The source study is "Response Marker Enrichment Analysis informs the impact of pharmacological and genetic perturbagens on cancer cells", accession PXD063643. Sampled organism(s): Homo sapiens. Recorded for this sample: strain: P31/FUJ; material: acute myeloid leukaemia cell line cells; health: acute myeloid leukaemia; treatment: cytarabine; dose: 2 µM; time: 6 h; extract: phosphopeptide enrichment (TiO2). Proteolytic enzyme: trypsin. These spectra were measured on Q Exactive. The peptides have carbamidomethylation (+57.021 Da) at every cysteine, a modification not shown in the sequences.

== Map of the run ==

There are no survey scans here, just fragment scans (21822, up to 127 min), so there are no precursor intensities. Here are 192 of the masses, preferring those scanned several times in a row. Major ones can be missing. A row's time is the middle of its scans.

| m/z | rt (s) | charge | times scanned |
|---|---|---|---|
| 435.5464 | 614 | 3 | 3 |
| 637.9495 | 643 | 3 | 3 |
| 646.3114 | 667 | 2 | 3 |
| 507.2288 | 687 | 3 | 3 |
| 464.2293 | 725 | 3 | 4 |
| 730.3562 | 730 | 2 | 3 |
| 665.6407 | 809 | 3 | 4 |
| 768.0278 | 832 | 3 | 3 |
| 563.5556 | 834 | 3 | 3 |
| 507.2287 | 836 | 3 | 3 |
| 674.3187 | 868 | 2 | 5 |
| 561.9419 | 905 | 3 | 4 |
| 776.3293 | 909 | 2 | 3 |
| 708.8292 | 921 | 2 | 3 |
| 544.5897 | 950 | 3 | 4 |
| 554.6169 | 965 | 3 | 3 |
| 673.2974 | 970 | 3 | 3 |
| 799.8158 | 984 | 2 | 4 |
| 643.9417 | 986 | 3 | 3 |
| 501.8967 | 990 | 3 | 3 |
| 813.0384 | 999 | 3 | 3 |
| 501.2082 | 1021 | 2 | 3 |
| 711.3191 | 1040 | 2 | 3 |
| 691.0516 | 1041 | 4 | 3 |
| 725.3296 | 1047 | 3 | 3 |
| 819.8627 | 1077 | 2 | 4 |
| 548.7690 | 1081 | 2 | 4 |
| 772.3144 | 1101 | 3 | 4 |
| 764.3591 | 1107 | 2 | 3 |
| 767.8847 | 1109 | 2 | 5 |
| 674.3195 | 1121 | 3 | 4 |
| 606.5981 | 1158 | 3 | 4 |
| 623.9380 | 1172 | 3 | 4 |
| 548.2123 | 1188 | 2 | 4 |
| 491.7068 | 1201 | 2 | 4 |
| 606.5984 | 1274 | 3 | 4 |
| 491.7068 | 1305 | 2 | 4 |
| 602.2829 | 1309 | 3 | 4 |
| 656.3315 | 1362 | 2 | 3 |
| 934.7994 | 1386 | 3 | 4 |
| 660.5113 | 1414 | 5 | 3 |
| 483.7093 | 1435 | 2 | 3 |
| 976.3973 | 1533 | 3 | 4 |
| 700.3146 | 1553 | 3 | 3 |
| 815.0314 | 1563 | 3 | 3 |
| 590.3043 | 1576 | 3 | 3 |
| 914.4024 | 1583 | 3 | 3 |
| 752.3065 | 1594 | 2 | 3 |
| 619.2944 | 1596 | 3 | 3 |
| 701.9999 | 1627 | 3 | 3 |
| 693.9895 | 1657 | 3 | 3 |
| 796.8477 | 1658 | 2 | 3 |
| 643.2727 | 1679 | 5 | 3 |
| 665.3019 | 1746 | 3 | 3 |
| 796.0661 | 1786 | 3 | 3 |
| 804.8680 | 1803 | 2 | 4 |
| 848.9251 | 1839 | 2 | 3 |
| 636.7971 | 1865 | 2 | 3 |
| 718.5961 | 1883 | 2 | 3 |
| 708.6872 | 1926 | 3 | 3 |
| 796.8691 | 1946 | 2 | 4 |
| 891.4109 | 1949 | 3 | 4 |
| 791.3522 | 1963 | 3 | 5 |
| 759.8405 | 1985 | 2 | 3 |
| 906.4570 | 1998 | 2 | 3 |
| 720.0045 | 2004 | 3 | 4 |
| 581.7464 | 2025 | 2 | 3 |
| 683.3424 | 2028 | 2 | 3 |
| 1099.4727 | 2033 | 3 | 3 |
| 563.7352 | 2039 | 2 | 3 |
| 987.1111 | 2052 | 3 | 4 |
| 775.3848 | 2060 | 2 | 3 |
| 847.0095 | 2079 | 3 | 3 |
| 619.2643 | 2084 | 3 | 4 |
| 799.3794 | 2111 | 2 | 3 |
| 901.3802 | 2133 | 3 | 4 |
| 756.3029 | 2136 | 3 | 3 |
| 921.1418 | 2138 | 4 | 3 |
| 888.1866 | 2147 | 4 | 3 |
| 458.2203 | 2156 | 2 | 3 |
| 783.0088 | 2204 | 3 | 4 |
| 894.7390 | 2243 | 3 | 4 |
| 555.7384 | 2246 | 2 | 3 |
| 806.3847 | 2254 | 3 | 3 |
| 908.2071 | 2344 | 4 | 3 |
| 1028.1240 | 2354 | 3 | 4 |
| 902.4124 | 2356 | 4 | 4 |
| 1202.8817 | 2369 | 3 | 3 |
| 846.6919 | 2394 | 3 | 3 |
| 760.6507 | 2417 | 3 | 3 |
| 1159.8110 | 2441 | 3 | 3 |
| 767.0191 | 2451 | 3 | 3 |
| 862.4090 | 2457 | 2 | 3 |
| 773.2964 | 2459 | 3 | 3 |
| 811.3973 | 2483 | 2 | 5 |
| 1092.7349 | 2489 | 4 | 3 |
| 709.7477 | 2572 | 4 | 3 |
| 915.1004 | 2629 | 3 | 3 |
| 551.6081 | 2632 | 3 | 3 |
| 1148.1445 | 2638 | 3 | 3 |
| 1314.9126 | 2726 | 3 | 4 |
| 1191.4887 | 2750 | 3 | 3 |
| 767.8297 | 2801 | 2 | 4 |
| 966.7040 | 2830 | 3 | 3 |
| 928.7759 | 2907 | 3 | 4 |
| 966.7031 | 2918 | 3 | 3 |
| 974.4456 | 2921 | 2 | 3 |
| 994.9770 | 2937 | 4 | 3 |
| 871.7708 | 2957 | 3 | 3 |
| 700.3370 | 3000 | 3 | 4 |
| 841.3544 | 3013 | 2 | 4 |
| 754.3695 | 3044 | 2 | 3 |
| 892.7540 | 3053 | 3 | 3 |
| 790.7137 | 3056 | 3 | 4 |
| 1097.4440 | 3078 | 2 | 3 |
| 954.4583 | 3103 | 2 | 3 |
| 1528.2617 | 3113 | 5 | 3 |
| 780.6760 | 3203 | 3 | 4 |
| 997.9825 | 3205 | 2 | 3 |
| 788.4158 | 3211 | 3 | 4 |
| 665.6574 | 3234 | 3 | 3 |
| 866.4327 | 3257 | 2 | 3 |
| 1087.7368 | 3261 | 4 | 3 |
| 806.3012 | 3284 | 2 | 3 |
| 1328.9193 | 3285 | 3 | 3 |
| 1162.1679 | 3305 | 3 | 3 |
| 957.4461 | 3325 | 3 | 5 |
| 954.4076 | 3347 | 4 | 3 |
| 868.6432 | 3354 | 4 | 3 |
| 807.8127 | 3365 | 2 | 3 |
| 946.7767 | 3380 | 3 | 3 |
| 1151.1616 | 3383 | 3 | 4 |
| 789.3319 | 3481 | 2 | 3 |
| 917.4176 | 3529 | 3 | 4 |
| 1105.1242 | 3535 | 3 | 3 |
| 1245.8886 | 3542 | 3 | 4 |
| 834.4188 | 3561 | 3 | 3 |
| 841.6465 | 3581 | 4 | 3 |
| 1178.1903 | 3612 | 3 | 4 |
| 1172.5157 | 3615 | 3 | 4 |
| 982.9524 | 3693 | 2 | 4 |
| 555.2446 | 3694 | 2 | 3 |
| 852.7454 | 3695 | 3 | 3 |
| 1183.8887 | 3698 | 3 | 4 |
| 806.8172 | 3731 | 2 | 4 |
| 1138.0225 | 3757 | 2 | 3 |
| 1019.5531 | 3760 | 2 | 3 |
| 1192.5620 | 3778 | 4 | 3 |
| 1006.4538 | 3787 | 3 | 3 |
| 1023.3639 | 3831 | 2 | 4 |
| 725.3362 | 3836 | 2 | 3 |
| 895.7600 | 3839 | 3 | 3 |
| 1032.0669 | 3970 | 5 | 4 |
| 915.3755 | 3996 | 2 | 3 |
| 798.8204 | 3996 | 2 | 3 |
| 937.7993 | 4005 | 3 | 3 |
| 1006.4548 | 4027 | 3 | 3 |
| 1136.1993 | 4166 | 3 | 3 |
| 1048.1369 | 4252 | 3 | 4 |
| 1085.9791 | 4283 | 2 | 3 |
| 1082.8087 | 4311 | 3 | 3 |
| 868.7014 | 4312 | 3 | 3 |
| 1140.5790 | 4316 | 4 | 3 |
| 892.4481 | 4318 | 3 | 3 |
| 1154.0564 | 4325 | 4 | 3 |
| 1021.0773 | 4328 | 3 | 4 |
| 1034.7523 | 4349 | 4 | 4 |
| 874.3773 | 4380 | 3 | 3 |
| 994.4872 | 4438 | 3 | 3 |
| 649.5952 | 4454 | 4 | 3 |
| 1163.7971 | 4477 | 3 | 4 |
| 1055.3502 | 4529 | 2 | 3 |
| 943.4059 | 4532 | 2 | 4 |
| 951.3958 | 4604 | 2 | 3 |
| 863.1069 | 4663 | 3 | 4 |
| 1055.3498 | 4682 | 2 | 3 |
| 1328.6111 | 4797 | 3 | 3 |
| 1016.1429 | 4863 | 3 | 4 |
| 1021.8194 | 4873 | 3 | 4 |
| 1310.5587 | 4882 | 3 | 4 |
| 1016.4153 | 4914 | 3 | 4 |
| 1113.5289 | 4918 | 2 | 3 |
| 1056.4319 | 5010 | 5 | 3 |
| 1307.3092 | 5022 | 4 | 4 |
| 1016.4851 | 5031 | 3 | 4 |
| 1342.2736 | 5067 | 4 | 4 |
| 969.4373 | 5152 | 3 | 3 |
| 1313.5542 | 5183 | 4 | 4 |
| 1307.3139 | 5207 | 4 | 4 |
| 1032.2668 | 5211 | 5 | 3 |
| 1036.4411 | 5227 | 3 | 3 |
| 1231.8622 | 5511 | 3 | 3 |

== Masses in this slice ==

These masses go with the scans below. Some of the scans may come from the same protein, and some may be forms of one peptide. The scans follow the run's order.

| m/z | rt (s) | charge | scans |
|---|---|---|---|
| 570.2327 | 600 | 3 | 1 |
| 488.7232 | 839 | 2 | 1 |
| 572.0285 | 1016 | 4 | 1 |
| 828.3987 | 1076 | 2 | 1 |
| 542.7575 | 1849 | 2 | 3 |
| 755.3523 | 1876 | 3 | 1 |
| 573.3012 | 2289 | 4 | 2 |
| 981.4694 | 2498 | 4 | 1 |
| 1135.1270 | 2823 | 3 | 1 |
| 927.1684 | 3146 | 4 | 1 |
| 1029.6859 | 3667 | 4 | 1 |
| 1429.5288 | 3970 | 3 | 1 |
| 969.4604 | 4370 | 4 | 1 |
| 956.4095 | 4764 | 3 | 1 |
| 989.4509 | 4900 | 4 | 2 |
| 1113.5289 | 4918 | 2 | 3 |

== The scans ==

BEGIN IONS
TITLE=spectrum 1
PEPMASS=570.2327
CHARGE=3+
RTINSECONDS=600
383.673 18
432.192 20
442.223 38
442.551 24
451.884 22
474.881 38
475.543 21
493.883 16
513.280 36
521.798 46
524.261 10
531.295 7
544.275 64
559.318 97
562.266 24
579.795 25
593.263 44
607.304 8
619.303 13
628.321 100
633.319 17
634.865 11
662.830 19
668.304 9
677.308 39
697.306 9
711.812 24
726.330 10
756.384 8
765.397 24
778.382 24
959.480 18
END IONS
Peak labels:
432.192	y7^2+
544.275	y10-H3PO4^2+
559.318	y5
579.795	y11-H3PO4^2+
593.263	y10^2+
628.321	y12-H3PO4^2+
668.304	y12-H2O^2+
677.308	y12^2+
711.812	y13-H3PO4^2+
726.330	y6
765.397	y7-H3PO4
Candidate peptides:
* STS[Phospho]PAGQHHS[Phospho]PISSR, high
* S[Phospho]TSPAGQHHS[Phospho]PISSR, very low
Protein: Zinc finger CCCH domain-containing protein 13 (ZC3H13, Q5T200)

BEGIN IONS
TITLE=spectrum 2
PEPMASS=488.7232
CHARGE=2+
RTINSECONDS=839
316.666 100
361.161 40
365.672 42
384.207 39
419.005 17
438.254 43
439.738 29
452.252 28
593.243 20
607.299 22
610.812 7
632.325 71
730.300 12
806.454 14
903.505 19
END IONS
Peak labels:
316.666	y6-H3PO4^2+
384.207	b3
438.254	y4-H3PO4
439.738	p-H3PO4^2+
593.243	y5
607.299	b6-H3PO4
632.325	y6-H3PO4
730.300	y6
Candidate peptides:
* FVHGPS[Phospho]PR, very high
Protein: Zinc finger CCCH domain-containing protein 13 (ZC3H13, Q5T200)

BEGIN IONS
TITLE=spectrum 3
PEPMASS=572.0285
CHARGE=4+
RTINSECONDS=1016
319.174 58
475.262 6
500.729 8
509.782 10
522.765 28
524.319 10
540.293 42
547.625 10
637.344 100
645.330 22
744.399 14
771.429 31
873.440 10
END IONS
Peak labels:
319.174	y6^2+
475.262	y9^2+
509.782	y10-H3PO4^2+
524.319	int. PQGIK
540.293	y5
637.344	y6
771.429	y15-H3PO4^2+
Candidate peptides:
* VTENGGSPQGIKS[Phospho]PSKPPGPNR picked at isotope +1, low
* VT[Phospho]EN[Deamidated]GGSPQGIKSPSKPPGPNR, very low
Protein: Ras-responsive element-binding protein 1 (RREB1, Q92766), if the peptide is right

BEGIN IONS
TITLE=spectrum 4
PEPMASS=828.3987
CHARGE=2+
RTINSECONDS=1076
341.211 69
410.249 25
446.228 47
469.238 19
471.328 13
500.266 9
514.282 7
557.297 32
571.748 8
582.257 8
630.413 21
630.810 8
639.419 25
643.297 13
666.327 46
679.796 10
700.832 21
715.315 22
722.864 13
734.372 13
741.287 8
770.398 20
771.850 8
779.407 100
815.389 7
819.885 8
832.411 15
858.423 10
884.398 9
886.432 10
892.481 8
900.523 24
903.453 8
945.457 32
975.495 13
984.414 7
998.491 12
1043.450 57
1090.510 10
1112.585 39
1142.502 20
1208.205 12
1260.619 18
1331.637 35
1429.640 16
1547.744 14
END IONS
Peak labels:
446.228	y4
514.282	b5
571.748	y10^2+
630.810	y12-H3PO4^2+
643.297	y6-H3PO4
666.327	y13-H3PO4^2+
679.796	y12^2+
715.315	y13^2+
722.864	y14-H3PO4^2+
741.287	y6
771.850	y14^2+
779.407	p-H3PO4^2+
819.885	p-NH3^2+
858.423	y8-H3PO4
945.457	y9-H3PO4
1043.450	y9
1112.585	b11-H3PO4
1142.502	y10
1260.619	y12-H3PO4
1331.637	y13-H3PO4
1429.640	y13
Candidate peptides:
* ILATDVSSKNT[Phospho]PDSK, very high
Protein: Centromere protein C (CENPC, Q03188)

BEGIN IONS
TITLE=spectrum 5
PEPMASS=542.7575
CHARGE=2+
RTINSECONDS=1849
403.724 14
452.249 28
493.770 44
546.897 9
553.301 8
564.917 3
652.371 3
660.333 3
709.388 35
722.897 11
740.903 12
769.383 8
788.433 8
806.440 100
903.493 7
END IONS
Peak labels:
403.724	y8^2+
452.249	y4
493.770	p-H3PO4^2+
553.301	y5
652.371	y6
709.388	y7
769.383	b8-H3PO4
788.433	y8-H2O
806.440	y8
903.493	y9
Candidate peptides:
* T[Phospho]PPGVTFSAK, very high
Protein: Ras-related protein Rab-44 (RAB44, Q7Z6P3)

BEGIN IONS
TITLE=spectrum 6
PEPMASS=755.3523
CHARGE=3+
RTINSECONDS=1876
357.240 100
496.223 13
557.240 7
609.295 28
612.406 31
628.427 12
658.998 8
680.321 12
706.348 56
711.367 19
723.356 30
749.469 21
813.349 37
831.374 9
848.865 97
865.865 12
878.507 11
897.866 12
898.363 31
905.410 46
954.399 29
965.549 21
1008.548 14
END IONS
Peak labels:
612.406	y6
749.469	y7
813.349	b14-H3PO4^2+
848.865	b15-H3PO4^2+
878.507	y8
897.866	b15^2+
905.410	b16-H3PO4^2+
954.399	b16^2+
965.549	y9
Candidate peptides:
* KHEFM[Oxidation]S[Phospho]DTNLSEHAAIPLK, low
* KHEFM[Oxidation]SDT[Phospho]NLSEHAAIPLK, very low
* KHEFM[Oxidation]SDTNLS[Phospho]EHAAIPLK, very low
Protein: Dedicator of cytokinesis protein 2 (DOCK2, Q92608)

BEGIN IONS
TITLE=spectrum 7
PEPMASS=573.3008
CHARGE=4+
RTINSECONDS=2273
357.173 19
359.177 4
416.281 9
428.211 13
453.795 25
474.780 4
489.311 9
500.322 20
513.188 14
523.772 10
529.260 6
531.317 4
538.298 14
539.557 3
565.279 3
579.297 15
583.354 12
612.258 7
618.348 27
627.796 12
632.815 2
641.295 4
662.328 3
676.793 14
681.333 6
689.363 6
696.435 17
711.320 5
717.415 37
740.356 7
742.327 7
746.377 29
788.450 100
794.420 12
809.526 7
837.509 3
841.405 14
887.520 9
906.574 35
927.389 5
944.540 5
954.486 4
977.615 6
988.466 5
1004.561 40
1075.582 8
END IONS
Peak labels:
453.795	y8-H3PO4^2+
489.311	y9-H3PO4^2+
500.322	y4
538.298	y9^2+
583.354	y5-H3PO4
681.333	y5
696.435	y6-H3PO4
794.420	y6
809.526	y7-H3PO4
906.574	y8-H3PO4
977.615	y9-H3PO4
1004.561	y8
1075.582	y9
Candidate peptides:
* NFTKPQDGDVIAPLIT[Phospho]PQKK, high
Protein: Deoxynucleoside triphosphate triphosphohydrolase SAMHD1 (SAMHD1, Q9Y3Z3)

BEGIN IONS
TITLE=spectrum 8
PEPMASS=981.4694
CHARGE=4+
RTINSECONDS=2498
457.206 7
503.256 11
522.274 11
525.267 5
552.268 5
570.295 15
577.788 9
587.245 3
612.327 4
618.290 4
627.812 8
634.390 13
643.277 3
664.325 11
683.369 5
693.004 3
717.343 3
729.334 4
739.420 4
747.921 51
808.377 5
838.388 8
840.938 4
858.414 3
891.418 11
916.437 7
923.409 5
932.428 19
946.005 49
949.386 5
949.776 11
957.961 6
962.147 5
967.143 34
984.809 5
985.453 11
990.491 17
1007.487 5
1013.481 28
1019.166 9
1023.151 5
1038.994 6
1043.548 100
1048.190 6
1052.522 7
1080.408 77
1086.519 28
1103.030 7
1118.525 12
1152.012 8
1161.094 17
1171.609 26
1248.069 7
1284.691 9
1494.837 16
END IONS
Peak labels:
457.206	b6
503.256	y5
522.274	y10^2+
552.268	b7-H2O
570.295	b7
577.788	y11-NH3^2+
618.290	y6
683.369	b8
717.343	y7
747.921	y14^2+
946.005	y19^2+
967.143	y29^3+
1043.548	y10
1118.525	y33^3+
1161.094	y24^2+
1171.609	y11
1284.691	y12
1494.837	y14
Candidate peptides:
* GAAAADLLSSS[Phospho]PESQHGGTQSPGGGQPLLQPTKVDAAEGR, low
* GAAAADLLSS[Phospho]SPESQHGGTQSPGGGQPLLQPTKVDAAEGR, very low
* GAAAADLLSSSPES[Phospho]QHGGTQSPGGGQPLLQPTKVDAAEGR, very low
* GAAAADLLSSSPESQHGGTQS[Phospho]PGGGQPLLQPTKVDAAEGR, very low
Protein: Tyrosine-protein phosphatase non-receptor type 23 (PTPN23, Q9H3S7), if the peptide is right

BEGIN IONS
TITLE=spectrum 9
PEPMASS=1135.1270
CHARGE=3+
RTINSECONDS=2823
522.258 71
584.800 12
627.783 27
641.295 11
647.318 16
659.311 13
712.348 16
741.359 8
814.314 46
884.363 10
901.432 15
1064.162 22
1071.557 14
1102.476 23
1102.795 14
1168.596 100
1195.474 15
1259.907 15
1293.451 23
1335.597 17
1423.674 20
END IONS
Peak labels:
522.258	y4
584.800	y10^2+
641.295	y5-H2O
659.311	y5
712.348	y12-H3PO4^2+
814.314	b7-H3PO4
901.432	y7
1071.557	y9
1168.596	y10
1293.451	b11-H2O
1335.597	y11
1423.674	y12-H3PO4
Candidate peptides:
* CDDS[Phospho]PRTPSNTPSAEADWS[Phospho]PGLELHPDYK picked at isotope +1, low
* CDDSPRT[Phospho]PSNTPSAEADWS[Phospho]PGLELHPDYK picked at isotope +1, very low
Protein: Deoxynucleoside triphosphate triphosphohydrolase SAMHD1 (SAMHD1, Q9Y3Z3), if the peptide is right

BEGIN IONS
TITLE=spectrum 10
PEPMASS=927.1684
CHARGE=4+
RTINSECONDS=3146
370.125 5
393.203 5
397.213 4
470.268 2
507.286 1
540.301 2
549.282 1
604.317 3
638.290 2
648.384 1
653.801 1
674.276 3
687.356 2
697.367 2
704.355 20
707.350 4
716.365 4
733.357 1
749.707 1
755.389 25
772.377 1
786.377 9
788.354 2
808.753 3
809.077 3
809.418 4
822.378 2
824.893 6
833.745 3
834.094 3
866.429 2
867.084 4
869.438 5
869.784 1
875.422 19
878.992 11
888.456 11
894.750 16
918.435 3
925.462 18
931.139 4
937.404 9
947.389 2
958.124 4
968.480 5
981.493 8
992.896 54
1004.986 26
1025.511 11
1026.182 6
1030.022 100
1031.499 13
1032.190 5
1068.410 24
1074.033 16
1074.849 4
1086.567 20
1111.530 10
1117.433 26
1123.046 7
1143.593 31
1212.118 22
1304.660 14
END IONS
Peak labels:
370.125	b3-H2O
470.268	y4
755.389	y7
772.377	y13-H2O^2+
824.893	y14^2+
866.429	y15-H2O^2+
875.422	y15^2+
981.493	y17^2+
1030.022	y18^2+
1086.567	y19^2+
1143.593	y20^2+
1212.118	y21^2+
Candidate peptides:
* EEEEDGQEGS[Phospho]IHNLPLVTSQRPFYDGPMPTPR, high
Protein: WD repeat and HMG-box DNA-binding protein 1 (WDHD1, O75717)

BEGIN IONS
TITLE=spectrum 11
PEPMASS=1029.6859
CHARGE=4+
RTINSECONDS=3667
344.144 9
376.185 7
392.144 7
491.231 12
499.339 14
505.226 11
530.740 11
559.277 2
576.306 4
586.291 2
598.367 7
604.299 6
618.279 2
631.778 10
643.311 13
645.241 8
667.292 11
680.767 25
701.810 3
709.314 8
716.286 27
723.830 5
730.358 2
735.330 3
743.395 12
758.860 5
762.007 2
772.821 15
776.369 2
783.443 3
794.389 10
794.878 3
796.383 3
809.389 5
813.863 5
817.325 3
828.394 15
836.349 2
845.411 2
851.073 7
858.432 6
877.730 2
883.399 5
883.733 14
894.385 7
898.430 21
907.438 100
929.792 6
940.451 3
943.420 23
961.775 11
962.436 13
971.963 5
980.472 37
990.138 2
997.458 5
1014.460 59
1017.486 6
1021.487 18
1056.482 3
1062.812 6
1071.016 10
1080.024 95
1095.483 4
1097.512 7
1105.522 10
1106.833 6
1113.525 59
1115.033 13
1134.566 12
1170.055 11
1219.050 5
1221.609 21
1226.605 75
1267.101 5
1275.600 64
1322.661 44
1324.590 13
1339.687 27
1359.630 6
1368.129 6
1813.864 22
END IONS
Peak labels:
344.144	int. DEV
376.185	b3
392.144	int. FDE
499.339	y4
505.226	b4
559.277	y9-NH3^2+
586.291	b5-H2O
604.299	b5
730.358	y12^2+
735.330	b6
743.395	y6
758.860	y13^2+
794.389	y14^2+
858.432	y7
883.399	y23^3+
883.733	y23^3+ 13C
898.430	y16-H2O^2+
907.438	y16^2+
971.963	y17-H2O^2+
1021.487	y8
1071.016	y19-H2O^2+
1080.024	y19^2+
1134.566	y9
1219.050	y21-NH3^2+
1221.609	y10
1275.600	y23-H3PO4^2+
1322.661	y11
1324.590	y23^2+
1813.864	y16
Candidate peptides:
* IFDEVMGCFSDS[Phospho]PPQS[Phospho]PTFPEAGHTSLYDEDKVPR, low
* IFDEVMGCFS[Phospho]DSPPQS[Phospho]PTFPEAGHTSLYDEDKVPR, very low
Protein: Acetyl-CoA carboxylase 1 (ACACA, Q13085)

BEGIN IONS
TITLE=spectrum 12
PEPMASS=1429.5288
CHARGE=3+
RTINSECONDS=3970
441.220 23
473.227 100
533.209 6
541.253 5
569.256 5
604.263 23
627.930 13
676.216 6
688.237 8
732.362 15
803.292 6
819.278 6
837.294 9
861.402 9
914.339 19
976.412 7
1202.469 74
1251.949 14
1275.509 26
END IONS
Peak labels:
473.227	y4
569.256	int. PEVDGA
604.263	y5
732.362	y6
837.294	b7-NH3
861.402	y7
976.412	y8
1202.469	y22-H3PO4^2+
1275.509	y11-H3PO4
Candidate peptides:
* FSEMMNNMGGDEDVDLPEVDGADDDSQDS[Phospho]DDEKMPDLE, low
* FSEMMNNMGGDEDVDLPEVDGADDDS[Phospho]QDSDDEKMPDLE, very low
Protein: Prostaglandin E synthase 3 (PTGES3, Q15185), if the peptide is right

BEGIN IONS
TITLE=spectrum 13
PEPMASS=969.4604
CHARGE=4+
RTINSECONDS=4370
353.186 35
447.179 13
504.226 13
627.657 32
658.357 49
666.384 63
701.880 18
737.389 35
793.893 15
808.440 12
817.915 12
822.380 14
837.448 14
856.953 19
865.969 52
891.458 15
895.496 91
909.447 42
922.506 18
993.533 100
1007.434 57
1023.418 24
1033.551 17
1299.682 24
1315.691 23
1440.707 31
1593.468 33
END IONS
Peak labels:
353.186	b3
658.357	y13^2+
701.880	y14^2+
737.389	y15^2+
837.448	y17^2+
856.953	y18-H2O^2+
865.969	y18^2+
895.496	y9
922.506	y19^2+
1315.691	y13
Candidate peptides:
* [Gln->pyro-Glu]-QIQPSPPWSYDQSY[Phospho]QYLGSIASPSVHPATPISPGR, very low
* [Gln->pyro-Glu]-QIQPSPPWSY[Phospho]DQSYQYLGSIASPSVHPATPISPGR, very low
* [Gln->pyro-Glu]-QIQPSPPWSYDQSYQY[Phospho]LGSIASPSVHPATPISPGR, very low
* [Gln->pyro-Glu]-QIQPS[Phospho]PPWSYDQSYQYLGSIASPSVHPATPISPGR, very low
Protein: Runt-related transcription factor 1 (RUNX1, Q01196), if the peptide is right

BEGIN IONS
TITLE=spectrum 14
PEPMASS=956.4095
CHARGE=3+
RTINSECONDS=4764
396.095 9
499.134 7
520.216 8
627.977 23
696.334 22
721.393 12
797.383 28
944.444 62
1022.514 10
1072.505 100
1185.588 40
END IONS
Peak labels:
396.095	b3
696.334	y6
797.383	y7
944.444	y8
1072.505	y9
1185.588	y10
Candidate peptides:
* S[Phospho]PMM[Oxidation]PENAENEGDALLQFTAEFSSR, low
* S[Phospho]PM[Oxidation]MPENAENEGDALLQFTAEFSSR, very low
Protein: FAS-associated factor 1 (FAF1, Q9UNN5)

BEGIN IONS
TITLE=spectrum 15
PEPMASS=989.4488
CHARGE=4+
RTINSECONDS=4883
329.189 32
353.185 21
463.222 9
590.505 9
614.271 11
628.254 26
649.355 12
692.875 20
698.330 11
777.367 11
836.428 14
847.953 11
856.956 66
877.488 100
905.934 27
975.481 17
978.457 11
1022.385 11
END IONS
Peak labels:
329.189	y3
649.355	y13-H3PO4^2+
698.330	y13^2+
777.367	y15^2+
856.956	y18-H3PO4^2+
877.488	y9-H3PO4
905.934	y18^2+
Candidate peptides:
* [Gln->pyro-Glu]-QIQPS[Phospho]PPWSYDQSYQYLGSIASPSVHPATPIS[Phospho]PGR, very low
* [Gln->pyro-Glu]-QIQPS[Phospho]PPWSYDQSYQYLGSIASPSVHPAT[Phospho]PISPGR, very low
* [Gln->pyro-Glu]-QIQPSPPWS[Phospho]YDQSYQYLGSIASPSVHPATPIS[Phospho]PGR, very low
Protein: Runt-related transcription factor 1 (RUNX1, Q01196), if the peptide is right

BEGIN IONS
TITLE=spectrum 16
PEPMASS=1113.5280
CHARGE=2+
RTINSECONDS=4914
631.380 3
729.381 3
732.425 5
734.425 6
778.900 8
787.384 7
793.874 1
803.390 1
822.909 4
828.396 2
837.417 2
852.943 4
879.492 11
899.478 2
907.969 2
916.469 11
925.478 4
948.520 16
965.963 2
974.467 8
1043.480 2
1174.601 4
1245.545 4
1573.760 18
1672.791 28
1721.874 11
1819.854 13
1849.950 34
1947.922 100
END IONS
Peak labels:
828.396	b16-NH3^2+
925.478	b18-H3PO4^2+
965.963	b18-NH3^2+
974.467	b18^2+
1043.480	b10
1245.545	b12
1672.791	b16
1721.874	b17-H3PO4
1819.854	b17
1849.950	b18-H3PO4
1947.922	b18
Candidate peptides:
* S[Phospho]SSAPLIHGLSDLSQVFQPY, low
* SSS[Phospho]APLIHGLSDLSQVFQPY, very low
* SS[Phospho]SAPLIHGLSDLSQVFQPY, very low
Protein: PABIR family member 2 (PABIR2, Q7Z309)

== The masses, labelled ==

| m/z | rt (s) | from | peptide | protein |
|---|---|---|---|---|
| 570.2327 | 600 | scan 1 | STS[Phospho]PAGQHHS[Phospho]PISSR (site uncertain) | ZC3H13 |
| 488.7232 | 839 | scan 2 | FVHGPS[Phospho]PR | ZC3H13 |
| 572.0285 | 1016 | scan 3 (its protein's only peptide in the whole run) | VTENGGSPQGIKS[Phospho]PSKPPGPNR picked at isotope +1 (only a guess) | RREB1, if the peptide is right (rests on one peptide) |
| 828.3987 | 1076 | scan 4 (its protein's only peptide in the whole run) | ILATDVSSKNT[Phospho]PDSK | CENPC (rests on one peptide) |
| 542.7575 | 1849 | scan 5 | T[Phospho]PPGVTFSAK | RAB44 |
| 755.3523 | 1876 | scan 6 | KHEFM[Oxidation]S[Phospho]DTNLSEHAAIPLK (site uncertain) | DOCK2 |
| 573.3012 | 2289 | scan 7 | NFTKPQDGDVIAPLIT[Phospho]PQKK | SAMHD1 |
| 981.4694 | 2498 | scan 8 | GAAAADLLSSS[Phospho]PESQHGGTQSPGGGQPLLQPTKVDAAEGR (only a guess) | PTPN23, if the peptide is right |
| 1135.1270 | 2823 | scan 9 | CDDS[Phospho]PRTPSNTPSAEADWS[Phospho]PGLELHPDYK picked at isotope +1 (only a guess) | SAMHD1, if the peptide is right |
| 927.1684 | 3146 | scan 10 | EEEEDGQEGS[Phospho]IHNLPLVTSQRPFYDGPMPTPR | WDHD1 |
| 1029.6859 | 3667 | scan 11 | IFDEVMGCFSDS[Phospho]PPQS[Phospho]PTFPEAGHTSLYDEDKVPR (site uncertain) | ACACA |
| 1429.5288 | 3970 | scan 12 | FSEMMNNMGGDEDVDLPEVDGADDDSQDS[Phospho]DDEKMPDLE (only a guess) | PTGES3, if the peptide is right |
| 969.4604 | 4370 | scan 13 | [Gln->pyro-Glu]-QIQPSPPWSYDQSY[Phospho]QYLGSIASPSVHPATPISPGR (only a guess) | RUNX1, if the peptide is right |
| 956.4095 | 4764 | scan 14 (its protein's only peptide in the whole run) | S[Phospho]PMM[Oxidation]PENAENEGDALLQFTAEFSSR (site uncertain) | FAF1 (rests on one peptide) |
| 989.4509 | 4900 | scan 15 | [Gln->pyro-Glu]-QIQPS[Phospho]PPWSYDQSYQYLGSIASPSVHPATPIS[Phospho]PGR (only a guess) | RUNX1, if the peptide is right |
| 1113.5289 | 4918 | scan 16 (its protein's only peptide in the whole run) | S[Phospho]SSAPLIHGLSDLSQVFQPY (site uncertain) | PABIR2 (rests on one peptide) |

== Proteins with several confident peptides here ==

- Scans 1 and 2: 2 peptides of Zinc finger CCCH domain-containing protein 13 (ZC3H13, Q5T200). These scans cover residues 59-66 and 316-330 of its 1668 residues.